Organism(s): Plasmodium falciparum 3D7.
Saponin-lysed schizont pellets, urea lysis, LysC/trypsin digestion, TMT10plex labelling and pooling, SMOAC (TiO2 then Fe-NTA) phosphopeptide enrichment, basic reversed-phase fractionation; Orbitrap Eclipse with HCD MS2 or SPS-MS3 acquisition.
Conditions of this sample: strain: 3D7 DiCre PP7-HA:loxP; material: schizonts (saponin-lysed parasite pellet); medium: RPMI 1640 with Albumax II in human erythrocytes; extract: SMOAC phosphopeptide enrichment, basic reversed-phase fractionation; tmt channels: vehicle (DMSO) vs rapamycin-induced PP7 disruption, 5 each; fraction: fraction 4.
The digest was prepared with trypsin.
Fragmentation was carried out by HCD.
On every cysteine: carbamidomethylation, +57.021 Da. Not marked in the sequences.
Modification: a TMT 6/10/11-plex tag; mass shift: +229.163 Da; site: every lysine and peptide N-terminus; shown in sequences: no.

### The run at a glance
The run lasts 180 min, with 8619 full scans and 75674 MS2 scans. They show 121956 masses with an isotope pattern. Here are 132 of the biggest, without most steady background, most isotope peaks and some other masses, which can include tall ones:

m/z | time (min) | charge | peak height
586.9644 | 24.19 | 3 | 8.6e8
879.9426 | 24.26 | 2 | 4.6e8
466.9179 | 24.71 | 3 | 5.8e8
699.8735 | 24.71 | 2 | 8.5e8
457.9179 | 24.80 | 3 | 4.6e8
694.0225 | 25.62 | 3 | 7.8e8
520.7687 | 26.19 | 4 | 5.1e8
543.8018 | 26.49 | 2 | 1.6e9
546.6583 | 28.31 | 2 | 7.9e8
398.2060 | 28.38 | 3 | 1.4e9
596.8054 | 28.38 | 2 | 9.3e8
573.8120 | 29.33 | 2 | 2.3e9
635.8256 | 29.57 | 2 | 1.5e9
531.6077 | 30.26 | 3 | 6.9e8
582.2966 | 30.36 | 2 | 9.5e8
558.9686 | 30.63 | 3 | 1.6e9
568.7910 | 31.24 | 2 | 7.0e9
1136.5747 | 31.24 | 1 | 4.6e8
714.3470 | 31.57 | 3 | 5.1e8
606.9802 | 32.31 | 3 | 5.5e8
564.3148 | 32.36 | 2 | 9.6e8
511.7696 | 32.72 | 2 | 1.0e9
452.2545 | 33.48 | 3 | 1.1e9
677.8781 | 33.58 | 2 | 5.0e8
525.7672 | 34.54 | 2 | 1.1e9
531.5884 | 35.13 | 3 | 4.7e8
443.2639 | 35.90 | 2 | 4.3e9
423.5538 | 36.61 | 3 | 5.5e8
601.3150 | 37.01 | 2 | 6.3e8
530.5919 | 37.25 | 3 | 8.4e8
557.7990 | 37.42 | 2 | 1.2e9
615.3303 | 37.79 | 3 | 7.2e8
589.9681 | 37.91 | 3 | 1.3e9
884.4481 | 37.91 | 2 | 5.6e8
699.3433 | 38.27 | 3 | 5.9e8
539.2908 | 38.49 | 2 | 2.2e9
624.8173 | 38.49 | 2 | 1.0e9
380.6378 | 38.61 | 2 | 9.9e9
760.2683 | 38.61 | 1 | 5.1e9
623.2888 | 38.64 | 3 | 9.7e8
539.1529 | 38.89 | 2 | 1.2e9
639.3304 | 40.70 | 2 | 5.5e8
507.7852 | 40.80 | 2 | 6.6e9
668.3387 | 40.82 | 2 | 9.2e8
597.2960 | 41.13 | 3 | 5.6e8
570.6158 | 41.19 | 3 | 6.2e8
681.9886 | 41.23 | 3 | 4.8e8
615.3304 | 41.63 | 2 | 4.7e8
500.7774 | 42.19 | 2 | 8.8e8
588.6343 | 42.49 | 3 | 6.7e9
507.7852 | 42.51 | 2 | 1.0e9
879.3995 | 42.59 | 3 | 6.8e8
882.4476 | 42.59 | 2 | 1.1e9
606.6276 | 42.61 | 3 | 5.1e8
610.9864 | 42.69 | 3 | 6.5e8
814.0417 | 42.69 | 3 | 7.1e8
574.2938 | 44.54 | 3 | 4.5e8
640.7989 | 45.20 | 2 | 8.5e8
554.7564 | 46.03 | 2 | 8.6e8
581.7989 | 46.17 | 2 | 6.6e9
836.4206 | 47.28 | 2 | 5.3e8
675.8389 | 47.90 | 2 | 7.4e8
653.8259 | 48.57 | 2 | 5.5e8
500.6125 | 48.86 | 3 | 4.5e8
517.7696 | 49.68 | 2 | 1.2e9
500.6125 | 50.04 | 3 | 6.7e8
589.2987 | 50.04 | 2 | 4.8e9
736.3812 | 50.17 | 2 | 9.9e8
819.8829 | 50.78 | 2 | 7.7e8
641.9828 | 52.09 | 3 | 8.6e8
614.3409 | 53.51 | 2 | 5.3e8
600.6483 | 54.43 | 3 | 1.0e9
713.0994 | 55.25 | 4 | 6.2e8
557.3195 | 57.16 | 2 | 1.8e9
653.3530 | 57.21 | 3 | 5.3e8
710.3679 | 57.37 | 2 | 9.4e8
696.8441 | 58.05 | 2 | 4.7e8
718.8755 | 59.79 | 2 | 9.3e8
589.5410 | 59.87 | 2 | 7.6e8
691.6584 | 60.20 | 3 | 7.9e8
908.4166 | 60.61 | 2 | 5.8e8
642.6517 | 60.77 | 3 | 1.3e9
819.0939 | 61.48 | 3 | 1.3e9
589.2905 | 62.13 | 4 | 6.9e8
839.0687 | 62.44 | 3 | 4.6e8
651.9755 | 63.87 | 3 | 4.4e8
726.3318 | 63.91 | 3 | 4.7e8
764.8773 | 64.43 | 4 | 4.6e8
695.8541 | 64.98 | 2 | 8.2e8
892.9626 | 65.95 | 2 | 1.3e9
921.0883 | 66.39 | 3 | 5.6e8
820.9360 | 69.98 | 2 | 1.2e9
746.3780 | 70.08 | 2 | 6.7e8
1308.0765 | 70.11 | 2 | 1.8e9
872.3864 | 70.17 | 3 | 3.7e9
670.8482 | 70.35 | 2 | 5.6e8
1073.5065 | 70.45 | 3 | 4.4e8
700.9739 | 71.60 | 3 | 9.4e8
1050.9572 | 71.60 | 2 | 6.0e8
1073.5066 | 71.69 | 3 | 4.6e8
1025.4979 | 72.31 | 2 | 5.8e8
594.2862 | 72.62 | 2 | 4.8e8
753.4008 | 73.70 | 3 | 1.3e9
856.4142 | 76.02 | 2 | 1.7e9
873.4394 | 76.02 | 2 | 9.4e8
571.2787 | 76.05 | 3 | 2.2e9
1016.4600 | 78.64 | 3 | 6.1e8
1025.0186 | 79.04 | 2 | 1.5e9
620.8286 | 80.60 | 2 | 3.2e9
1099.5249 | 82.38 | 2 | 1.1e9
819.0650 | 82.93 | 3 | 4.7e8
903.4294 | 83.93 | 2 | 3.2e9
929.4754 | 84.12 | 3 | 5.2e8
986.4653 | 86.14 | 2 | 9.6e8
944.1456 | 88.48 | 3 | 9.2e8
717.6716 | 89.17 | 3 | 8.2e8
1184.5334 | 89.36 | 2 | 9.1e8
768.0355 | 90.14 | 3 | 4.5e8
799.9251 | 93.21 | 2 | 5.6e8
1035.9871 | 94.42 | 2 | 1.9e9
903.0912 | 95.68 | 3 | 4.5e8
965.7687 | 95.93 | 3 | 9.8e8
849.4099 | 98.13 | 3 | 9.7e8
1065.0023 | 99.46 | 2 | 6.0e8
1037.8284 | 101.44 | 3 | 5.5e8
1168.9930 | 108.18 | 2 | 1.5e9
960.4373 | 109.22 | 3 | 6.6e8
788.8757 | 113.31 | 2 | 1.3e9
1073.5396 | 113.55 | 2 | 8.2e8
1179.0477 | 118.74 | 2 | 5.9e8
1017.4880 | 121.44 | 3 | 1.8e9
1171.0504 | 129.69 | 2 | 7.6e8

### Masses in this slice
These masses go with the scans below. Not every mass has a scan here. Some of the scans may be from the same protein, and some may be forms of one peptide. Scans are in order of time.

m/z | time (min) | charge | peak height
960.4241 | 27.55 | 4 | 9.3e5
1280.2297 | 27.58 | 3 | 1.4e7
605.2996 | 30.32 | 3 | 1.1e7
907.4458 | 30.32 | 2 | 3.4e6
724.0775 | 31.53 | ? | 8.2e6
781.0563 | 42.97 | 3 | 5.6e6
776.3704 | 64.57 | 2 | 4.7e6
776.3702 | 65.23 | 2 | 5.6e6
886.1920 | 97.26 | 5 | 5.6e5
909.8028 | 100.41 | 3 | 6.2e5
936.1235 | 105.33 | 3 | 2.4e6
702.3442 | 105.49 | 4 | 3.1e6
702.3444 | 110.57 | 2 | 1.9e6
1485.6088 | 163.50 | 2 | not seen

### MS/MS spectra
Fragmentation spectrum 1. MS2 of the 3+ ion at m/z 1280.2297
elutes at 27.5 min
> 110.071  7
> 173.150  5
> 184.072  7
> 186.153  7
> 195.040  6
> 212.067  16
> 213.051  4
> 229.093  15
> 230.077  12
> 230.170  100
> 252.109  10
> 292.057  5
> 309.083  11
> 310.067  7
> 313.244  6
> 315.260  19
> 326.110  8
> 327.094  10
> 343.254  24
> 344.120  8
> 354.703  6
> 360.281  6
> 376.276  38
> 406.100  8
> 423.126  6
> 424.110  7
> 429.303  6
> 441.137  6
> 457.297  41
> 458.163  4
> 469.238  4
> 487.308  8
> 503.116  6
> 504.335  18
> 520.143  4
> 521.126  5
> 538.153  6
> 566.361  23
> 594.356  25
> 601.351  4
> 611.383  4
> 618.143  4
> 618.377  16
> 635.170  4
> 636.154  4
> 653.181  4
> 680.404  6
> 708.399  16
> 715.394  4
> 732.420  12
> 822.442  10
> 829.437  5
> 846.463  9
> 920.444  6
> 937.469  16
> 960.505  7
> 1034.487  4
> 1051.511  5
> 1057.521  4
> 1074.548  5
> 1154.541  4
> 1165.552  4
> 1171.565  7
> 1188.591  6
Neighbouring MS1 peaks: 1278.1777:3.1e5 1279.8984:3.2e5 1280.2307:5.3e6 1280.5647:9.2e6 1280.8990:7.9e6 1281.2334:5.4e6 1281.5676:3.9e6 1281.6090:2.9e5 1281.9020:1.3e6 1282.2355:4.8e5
ID: INHNNDNNDNNDNNDNNDNNINNNNNNQK, probability 0.99
Protein: S-adenosylmethionine decarboxylase/ornithine decarboxylase (PF3D7_1033100, Q8IJ77)
Peak labels:
ion	m/z
y1	376.276
y2	504.335
y3	618.377
y4	732.420
y5	846.463
y6	960.505
y7	1074.548
y8	1188.591
b1	343.254
b2	457.297
b3	594.356
b4	708.399
b4++	354.703
b5	822.442
b6	937.469
b6++	469.238
b7	1051.511
b8	1165.552
y2-NH3	487.308
y3-NH3	601.351
y4-NH3	715.394
y5-NH3	829.437
y7-NH3	1057.521
y8-NH3	1171.565
b6-NH3	920.444
b7-NH3	1034.487
a1	315.260
a2	429.303
a3	566.361
a4	680.404
internal NN	229.093
internal ND	230.077
internal NH	252.109
internal NND	344.120
internal NNDN	458.163
immonium H	110.071
intact tag	230.170

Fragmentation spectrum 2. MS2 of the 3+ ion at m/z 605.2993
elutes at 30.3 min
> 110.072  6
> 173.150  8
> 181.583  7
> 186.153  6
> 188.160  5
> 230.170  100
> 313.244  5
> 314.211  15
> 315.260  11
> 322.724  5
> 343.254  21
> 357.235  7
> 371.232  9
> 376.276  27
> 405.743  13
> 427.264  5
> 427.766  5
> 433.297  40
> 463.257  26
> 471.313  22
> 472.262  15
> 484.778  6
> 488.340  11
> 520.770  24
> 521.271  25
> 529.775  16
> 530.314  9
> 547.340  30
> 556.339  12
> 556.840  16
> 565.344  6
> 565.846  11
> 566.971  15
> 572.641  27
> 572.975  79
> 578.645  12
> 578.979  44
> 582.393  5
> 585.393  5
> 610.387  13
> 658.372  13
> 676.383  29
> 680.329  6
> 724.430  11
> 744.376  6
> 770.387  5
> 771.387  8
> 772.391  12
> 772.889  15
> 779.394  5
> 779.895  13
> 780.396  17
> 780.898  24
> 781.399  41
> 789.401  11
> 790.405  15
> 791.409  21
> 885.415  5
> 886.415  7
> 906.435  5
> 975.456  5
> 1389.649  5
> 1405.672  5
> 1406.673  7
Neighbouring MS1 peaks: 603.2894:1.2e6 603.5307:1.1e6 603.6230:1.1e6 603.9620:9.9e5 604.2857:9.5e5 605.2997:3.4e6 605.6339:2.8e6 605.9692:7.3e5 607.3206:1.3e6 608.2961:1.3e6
ID: LQRNS[+79.9663]DDENGK, probability 0.99
Protein: S-adenosylmethionine decarboxylase/ornithine decarboxylase (PF3D7_1033100, Q8IJ77)
Peak labels:
ion	m/z
y1	376.276
y2	433.297
y3	547.340
y4	676.383
y5	791.409
y6	906.435
b1	343.254
b2	471.313
b3++	314.211
b4++	371.232
y3-NH3	530.314
y4-H2O	658.372
y7-H3PO4	975.456
b3-NH3	610.387
b4-NH3	724.430
b5-H3PO4++	405.743
b6-H3PO4++	463.257
b7-H3PO4++	520.770
a1	315.260
precursor-H3PO4+++	572.641
intact tag	230.170
b7-H3PO4++ isotope	521.271

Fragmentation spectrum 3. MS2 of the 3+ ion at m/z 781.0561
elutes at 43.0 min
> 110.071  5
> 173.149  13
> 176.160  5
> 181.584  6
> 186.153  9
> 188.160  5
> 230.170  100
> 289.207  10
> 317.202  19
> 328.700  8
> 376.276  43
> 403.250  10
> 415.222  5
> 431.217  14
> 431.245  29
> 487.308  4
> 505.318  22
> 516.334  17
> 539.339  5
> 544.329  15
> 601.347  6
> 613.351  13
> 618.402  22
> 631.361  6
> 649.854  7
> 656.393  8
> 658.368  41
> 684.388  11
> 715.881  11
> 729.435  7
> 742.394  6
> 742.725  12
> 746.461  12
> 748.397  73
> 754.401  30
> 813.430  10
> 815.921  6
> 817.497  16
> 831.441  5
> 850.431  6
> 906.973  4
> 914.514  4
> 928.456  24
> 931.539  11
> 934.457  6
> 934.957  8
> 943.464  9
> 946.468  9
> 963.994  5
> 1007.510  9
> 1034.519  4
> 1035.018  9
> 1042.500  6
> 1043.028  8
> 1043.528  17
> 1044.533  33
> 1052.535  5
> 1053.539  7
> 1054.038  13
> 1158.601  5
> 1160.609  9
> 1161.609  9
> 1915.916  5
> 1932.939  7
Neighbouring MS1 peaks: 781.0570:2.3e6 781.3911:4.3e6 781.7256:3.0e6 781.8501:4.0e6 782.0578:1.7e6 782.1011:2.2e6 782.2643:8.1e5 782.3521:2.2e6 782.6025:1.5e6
ID: SNIS[+79.9663]AEDNNRNAQLEK, probability 0.99
Protein: S-adenosylmethionine decarboxylase/ornithine decarboxylase (PF3D7_1033100, Q8IJ77)
Peak labels:
ion	m/z
y1	376.276
y2	505.318
y3	618.402
y4	746.461
y5	817.497
y6	931.539
y8++	601.347
y9++	658.368
y10++	715.881
y12++	815.921
b1	317.202
b2	431.245
b3	544.329
y2-H2O	487.308
y4-NH3	729.435
y6-NH3	914.514
y9-NH3++	649.854
y13-H3PO4++	850.431
y14-H3PO4++	906.973
y15-H3PO4++	963.994
b4-H3PO4	613.351
b5-H3PO4	684.388
b6-H3PO4	813.430
b7-H3PO4	928.456
b8-H3PO4	1042.500
b15-H3PO4++	934.457
a1	289.207
a2	403.250
a3	516.334
precursor-H3PO4+++	748.397
intact tag	230.170
b15-H3PO4++ isotope	934.957

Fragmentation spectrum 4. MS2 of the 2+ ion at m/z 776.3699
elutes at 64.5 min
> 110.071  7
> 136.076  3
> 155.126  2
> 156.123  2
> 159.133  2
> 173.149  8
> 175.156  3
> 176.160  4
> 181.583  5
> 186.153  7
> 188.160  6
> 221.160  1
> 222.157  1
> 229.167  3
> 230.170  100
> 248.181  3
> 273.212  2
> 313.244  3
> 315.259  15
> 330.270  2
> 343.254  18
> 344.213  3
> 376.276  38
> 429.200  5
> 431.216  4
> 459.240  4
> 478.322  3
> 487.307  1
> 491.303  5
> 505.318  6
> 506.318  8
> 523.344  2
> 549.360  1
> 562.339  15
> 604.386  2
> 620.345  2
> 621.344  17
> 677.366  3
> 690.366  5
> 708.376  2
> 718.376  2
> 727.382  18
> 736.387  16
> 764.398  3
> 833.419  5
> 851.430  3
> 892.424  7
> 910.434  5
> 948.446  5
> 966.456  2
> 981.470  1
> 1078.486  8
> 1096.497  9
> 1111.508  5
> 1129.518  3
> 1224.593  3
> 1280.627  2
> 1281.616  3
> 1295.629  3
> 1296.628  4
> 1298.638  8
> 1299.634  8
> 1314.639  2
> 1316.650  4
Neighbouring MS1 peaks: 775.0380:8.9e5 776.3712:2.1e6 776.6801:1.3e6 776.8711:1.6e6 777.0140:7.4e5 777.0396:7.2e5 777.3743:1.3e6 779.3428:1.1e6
ID: LYDS[+79.9663]SDADK, probability 0.75 or LYDSS[+79.9663]DADK, probability 0.20
Protein: S-adenosylmethionine decarboxylase/ornithine decarboxylase (PF3D7_1033100, Q8IJ77)
Peak labels, taking the likeliest candidate:
ion	m/z
y1	376.276
y2	491.303
y3	562.339
y4	677.366
y5	764.398
b1	343.254
b2	506.318
b3	621.344
y6-H3PO4	833.419
y7-H3PO4	948.446
y8-H3PO4	1111.508
b4-H3PO4	690.366
b6-H3PO4	892.424
b8-H3PO4	1078.486
a1	315.259
a2	478.322
precursor-H3PO4++	727.382
immonium Y	136.076
intact tag	230.170

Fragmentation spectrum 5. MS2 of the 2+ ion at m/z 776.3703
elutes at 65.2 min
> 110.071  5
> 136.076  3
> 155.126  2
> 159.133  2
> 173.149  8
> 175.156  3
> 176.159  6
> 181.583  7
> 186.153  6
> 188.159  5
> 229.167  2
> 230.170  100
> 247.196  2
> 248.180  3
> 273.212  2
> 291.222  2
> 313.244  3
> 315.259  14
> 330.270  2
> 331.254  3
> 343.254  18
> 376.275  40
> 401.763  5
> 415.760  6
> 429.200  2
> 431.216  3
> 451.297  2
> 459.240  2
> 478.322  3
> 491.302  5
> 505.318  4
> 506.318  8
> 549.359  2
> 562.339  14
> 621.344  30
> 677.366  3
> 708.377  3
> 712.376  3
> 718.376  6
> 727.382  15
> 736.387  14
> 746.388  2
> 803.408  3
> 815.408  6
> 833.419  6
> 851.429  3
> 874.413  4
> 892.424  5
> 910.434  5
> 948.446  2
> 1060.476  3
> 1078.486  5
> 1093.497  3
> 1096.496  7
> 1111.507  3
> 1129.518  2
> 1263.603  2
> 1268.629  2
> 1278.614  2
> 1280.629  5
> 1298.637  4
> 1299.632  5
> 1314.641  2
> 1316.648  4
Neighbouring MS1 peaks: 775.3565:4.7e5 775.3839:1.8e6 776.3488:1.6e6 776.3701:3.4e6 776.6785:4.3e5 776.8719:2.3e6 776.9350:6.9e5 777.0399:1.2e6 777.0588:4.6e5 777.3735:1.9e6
ID: LYDSS[+79.9663]DADK, probability 0.95
Protein: S-adenosylmethionine decarboxylase/ornithine decarboxylase (PF3D7_1033100, Q8IJ77)
Peak labels:
ion	m/z
y1	376.275
y2	491.302
y3	562.339
y4	677.366
b1	343.254
b2	506.318
b3	621.344
b4	708.377
y5-H3PO4	746.388
y6-H3PO4	833.419
y7-H3PO4	948.446
y8-H3PO4	1111.507
b6-H3PO4	892.424
b8-H3PO4	1078.486
a1	315.259
a2	478.322
precursor-H3PO4++	727.382
immonium Y	136.076
intact tag	230.170

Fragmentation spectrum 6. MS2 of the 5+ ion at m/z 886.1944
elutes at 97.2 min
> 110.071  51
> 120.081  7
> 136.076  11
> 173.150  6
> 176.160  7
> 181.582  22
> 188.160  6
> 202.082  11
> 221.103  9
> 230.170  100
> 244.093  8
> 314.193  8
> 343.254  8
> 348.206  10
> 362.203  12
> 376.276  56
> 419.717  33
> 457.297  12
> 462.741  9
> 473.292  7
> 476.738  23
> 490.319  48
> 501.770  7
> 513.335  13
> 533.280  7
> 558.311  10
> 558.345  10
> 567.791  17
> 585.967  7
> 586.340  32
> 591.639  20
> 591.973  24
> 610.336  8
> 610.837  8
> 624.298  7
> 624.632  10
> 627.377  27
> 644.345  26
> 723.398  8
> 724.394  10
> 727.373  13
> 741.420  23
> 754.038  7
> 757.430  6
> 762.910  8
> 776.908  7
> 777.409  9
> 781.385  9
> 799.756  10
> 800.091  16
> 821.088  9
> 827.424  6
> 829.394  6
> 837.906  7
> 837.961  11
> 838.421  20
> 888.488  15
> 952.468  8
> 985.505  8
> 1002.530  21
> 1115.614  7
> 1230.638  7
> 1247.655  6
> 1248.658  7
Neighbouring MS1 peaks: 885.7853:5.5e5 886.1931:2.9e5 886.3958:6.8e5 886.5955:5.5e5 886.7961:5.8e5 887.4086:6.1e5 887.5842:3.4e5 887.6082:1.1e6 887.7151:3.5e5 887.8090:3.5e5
ID: INEHDNIS[+79.9663]IHS[+79.9663]VHT[+79.9663]IEEDTVNSNEDINFNHNK, probability 0.40 or INEHDNIS[+79.9663]IHS[+79.9663]VHTIEEDT[+79.9663]VNSNEDINFNHNK, probability 0.30 or INEHDNIS[+79.9663]IHSVHT[+79.9663]IEEDT[+79.9663]VNSNEDINFNHNK, probability 0.10 or INEHDNIS[+79.9663]IHS[+79.9663]VHTIEEDTVNS[+79.9663]NEDINFNHNK, probability 0.10
Protein: DnaJ protein, putative (PF3D7_1126300.1, A0A143ZZE4)
Peak labels, taking the likeliest candidate:
ion	m/z
y1	376.276
y2	490.319
y3	627.377
y3++	314.193
y4	741.420
y5	888.488
y6	1002.530
y6++	501.770
y7	1115.614
y7++	558.311
y8	1230.638
y12++	837.906
b1	343.254
b2	457.297
b3	586.340
b4	723.398
b4++	362.203
b5	838.421
b5++	419.717
b6	952.468
b6++	476.738
b7++	533.280
y2-NH3	473.292
y4-NH3	724.394
y6-NH3	985.505
y12-NH3++	829.394
b8-H3PO4++	567.791
b9-H3PO4	1247.655
a3	558.345
internal NS	202.082
internal NE	244.093
immonium H	110.071
immonium F	120.081
intact tag	230.170
b9-H3PO4 isotope	1248.658

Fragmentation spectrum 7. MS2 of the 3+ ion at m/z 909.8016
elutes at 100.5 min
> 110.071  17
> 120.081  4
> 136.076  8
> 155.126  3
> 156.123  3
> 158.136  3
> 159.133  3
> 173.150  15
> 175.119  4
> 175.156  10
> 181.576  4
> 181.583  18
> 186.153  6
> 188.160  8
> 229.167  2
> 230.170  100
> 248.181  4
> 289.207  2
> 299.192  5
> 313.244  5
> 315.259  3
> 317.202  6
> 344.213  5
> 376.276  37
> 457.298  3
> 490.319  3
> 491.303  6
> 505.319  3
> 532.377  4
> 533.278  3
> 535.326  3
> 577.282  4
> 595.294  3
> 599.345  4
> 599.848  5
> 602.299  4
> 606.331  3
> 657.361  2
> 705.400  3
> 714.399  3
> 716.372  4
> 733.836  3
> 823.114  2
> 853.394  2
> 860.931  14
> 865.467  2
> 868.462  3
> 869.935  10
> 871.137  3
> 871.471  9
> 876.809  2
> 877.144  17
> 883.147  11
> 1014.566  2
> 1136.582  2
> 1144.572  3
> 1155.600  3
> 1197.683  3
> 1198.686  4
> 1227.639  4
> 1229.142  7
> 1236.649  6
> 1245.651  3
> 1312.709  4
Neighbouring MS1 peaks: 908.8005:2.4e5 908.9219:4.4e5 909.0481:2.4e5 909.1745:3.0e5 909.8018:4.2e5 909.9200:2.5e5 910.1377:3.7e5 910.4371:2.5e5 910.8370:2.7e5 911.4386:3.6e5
ID: SSES[+79.9663]LKEDDEFFLERK as its M+1 isotope, probability 0.85
Protein: Uncharacterized protein (PF3D7_1365800, A0A5K1K961)
Peak labels:
ion	m/z
y1	376.276
y2	532.377
y7	1197.683
y7++	599.345
y8	1312.709
b1	317.202
b3	533.278
b4-H3PO4	602.299
b9-H3PO4++	716.372
a1	289.207
precursor-H3PO4+++	876.809
immonium F	120.081
intact tag	230.170
y7++ isotope	599.848
precursor-H3PO4+++ isotope	877.144
y7 isotope	1198.686

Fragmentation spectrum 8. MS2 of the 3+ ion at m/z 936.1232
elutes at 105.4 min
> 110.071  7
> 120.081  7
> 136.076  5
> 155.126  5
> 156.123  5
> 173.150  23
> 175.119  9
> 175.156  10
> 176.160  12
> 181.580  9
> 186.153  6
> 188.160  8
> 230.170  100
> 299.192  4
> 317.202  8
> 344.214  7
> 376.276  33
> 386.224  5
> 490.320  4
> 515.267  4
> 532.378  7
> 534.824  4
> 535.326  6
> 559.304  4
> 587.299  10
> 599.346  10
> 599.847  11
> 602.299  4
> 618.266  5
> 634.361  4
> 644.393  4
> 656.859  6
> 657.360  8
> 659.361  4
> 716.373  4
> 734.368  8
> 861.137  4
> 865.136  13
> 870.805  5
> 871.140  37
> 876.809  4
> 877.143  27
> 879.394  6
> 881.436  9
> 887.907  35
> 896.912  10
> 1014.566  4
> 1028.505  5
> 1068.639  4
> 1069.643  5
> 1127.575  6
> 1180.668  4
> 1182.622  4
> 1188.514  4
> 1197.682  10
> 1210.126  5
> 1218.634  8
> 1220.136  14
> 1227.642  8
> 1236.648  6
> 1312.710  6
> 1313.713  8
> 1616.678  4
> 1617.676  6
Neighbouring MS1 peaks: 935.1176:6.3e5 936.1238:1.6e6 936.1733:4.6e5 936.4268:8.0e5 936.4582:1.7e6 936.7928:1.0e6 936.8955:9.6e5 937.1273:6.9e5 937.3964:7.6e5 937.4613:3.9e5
ID: SS[+79.9663]ES[+79.9663]LKEDDEFFLERK, probability 0.95
Protein: Uncharacterized protein (PF3D7_1365800, A0A5K1K961)
Peak labels:
ion	m/z
y1	376.276
y2	532.378
y6	1068.639
y6++	534.824
y7	1197.682
y7++	599.346
y8	1312.710
y8++	656.859
b1	317.202
y3-NH3	644.393
y7-NH3	1180.668
b2-H3PO4	386.224
b3-H3PO4	515.267
immonium F	120.081
intact tag	230.170
y7++ isotope	599.847
y8++ isotope	657.360
y6 isotope	1069.643
y8 isotope	1313.713

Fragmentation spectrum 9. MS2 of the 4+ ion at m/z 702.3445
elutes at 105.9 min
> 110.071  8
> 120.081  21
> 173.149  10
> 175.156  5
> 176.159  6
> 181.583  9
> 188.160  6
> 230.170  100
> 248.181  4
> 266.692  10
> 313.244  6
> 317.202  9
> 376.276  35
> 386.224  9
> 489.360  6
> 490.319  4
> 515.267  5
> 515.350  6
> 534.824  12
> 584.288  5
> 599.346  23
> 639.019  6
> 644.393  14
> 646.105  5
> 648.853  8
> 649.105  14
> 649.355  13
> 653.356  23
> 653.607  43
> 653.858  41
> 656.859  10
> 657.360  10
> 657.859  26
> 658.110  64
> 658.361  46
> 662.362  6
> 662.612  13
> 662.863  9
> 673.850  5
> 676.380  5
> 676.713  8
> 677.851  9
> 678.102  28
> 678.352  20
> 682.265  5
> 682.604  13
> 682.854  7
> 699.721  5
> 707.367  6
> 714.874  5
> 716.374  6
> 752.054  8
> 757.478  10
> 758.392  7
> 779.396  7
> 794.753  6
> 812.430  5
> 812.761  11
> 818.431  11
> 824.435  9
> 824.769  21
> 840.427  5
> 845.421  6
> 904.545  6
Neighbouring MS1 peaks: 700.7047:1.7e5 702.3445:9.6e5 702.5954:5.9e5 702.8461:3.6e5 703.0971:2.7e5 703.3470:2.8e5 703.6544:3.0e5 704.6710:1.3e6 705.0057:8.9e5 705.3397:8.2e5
The same neutral mass as scan 8, at another charge. Shared peaks include that scan's b1, y1, y6++, y7++ and y8++.
ID: SS[+79.9663]ES[+79.9663]LKEDDEFFLERK, probability 0.95
Protein: Uncharacterized protein (PF3D7_1365800, A0A5K1K961)
Peak labels:
ion	m/z
y1	376.276
y2++	266.692
y6++	534.824
y7++	599.346
y8++	656.859
y12+++	676.380
b1	317.202
y2-NH3	515.350
y3-NH3	644.393
y4-NH3	757.478
y5-NH3	904.545
b2-H3PO4	386.224
b3-H3PO4	515.267
b4-H3PO4	682.265
precursor-H3PO4++++	677.851
immonium F	120.081
intact tag	230.170
y8++ isotope	657.360
y12+++ isotope	676.713

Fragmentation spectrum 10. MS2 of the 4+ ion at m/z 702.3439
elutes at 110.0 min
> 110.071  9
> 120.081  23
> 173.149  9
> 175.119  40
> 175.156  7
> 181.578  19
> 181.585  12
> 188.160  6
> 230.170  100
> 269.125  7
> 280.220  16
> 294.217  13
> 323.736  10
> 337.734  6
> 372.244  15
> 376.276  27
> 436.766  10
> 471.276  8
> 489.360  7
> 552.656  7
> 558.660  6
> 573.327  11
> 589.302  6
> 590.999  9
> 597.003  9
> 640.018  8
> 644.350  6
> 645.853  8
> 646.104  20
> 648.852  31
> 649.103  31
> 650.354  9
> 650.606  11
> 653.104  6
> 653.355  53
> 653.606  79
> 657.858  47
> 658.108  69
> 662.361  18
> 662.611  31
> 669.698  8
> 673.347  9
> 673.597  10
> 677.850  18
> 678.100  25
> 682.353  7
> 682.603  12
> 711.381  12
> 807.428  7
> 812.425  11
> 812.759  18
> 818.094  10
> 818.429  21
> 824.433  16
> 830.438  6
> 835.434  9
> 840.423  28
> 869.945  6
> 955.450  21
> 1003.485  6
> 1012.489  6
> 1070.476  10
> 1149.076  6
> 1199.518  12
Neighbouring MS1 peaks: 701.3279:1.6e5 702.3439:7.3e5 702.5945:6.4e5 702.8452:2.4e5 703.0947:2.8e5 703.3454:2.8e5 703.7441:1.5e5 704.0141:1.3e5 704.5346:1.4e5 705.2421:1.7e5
ID: KSS[+79.9663]ES[+79.9663]LKEDDEFFLER, probability 0.90 or KS[+79.9663]SES[+79.9663]LKEDDEFFLER, probability 0.10
Protein: Uncharacterized protein (PF3D7_1365800, A0A5K1K961)
Peak labels, taking the likeliest candidate:
ion	m/z
y1	175.119
y5	711.381
y6	840.423
y7	955.450
y8	1070.476
y9	1199.518
y11++	835.434
b1++	294.217
b2++	337.734
y12-H3PO4++	869.945
b3-NH3	824.433
b3-H3PO4++	372.244
b4-H3PO4++	436.766
precursor-H3PO4++++	677.850
immonium F	120.081
intact tag	230.170
precursor-H3PO4++++ isotope	678.100

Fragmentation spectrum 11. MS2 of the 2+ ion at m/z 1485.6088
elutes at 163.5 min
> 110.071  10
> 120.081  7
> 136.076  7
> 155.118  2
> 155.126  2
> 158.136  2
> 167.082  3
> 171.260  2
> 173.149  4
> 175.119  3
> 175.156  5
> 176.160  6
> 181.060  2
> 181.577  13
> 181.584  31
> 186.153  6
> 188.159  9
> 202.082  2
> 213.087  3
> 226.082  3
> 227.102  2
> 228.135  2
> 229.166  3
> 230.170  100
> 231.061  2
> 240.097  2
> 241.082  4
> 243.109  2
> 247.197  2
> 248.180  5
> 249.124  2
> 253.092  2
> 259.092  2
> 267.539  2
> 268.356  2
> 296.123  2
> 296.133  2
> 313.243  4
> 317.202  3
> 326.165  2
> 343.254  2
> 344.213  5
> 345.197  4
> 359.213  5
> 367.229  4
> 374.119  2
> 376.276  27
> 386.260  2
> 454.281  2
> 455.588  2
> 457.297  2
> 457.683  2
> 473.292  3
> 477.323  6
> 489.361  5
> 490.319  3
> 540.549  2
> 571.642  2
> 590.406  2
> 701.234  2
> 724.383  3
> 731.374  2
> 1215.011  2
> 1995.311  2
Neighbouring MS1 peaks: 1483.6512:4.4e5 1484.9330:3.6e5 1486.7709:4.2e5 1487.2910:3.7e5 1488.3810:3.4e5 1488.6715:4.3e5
ID: no confident match

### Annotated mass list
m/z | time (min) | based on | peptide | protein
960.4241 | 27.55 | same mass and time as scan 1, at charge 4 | INHNNDNNDNNDNNDNNDNNINNNNNNQK | S-adenosylmethionine decarboxylase/ornithine decarboxylase (Q8IJ77)
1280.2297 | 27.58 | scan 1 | INHNNDNNDNNDNNDNNDNNINNNNNNQK | S-adenosylmethionine decarboxylase/ornithine decarboxylase (Q8IJ77)
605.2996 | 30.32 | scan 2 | LQRNS[+79.9663]DDENGK | S-adenosylmethionine decarboxylase/ornithine decarboxylase (Q8IJ77)
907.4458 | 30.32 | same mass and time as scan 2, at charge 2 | LQRNS[+79.9663]DDENGK | S-adenosylmethionine decarboxylase/ornithine decarboxylase (Q8IJ77)
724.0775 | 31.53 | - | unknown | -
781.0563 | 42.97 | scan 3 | SNIS[+79.9663]AEDNNRNAQLEK | S-adenosylmethionine decarboxylase/ornithine decarboxylase (Q8IJ77)
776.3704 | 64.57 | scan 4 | LYDS[+79.9663]SDADK (site uncertain) | S-adenosylmethionine decarboxylase/ornithine decarboxylase (Q8IJ77)
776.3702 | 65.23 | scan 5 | LYDSS[+79.9663]DADK | S-adenosylmethionine decarboxylase/ornithine decarboxylase (Q8IJ77)
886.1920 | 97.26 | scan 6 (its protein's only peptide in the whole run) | INEHDNIS[+79.9663]IHS[+79.9663]VHT[+79.9663]IEEDTVNSNEDINFNHNK (site uncertain) | DnaJ protein, putative (A0A143ZZE4) (rests on one peptide)
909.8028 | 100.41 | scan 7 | SSES[+79.9663]LKEDDEFFLERK as its M+1 isotope | Uncharacterized protein (A0A5K1K961)
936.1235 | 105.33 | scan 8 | SS[+79.9663]ES[+79.9663]LKEDDEFFLERK | Uncharacterized protein (A0A5K1K961)
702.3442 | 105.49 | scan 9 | SS[+79.9663]ES[+79.9663]LKEDDEFFLERK | Uncharacterized protein (A0A5K1K961)
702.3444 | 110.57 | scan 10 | KSS[+79.9663]ES[+79.9663]LKEDDEFFLER (site uncertain) | Uncharacterized protein (A0A5K1K961)
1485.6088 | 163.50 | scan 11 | unknown | -

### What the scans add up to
- Scans 1, 2, 3, 4 and 5: 4 peptides of S-adenosylmethionine decarboxylase/ornithine decarboxylase (PF3D7_1033100, Q8IJ77). These scans cover residues 257-265, 358-373, 792-802 and 1180-1208 of its 1434 residues.
- Scans 7, 8, 9 and 10: 2 peptides of Uncharacterized protein (PF3D7_1365800, A0A5K1K961). These scans cover residues 12-28 of its 329 residues.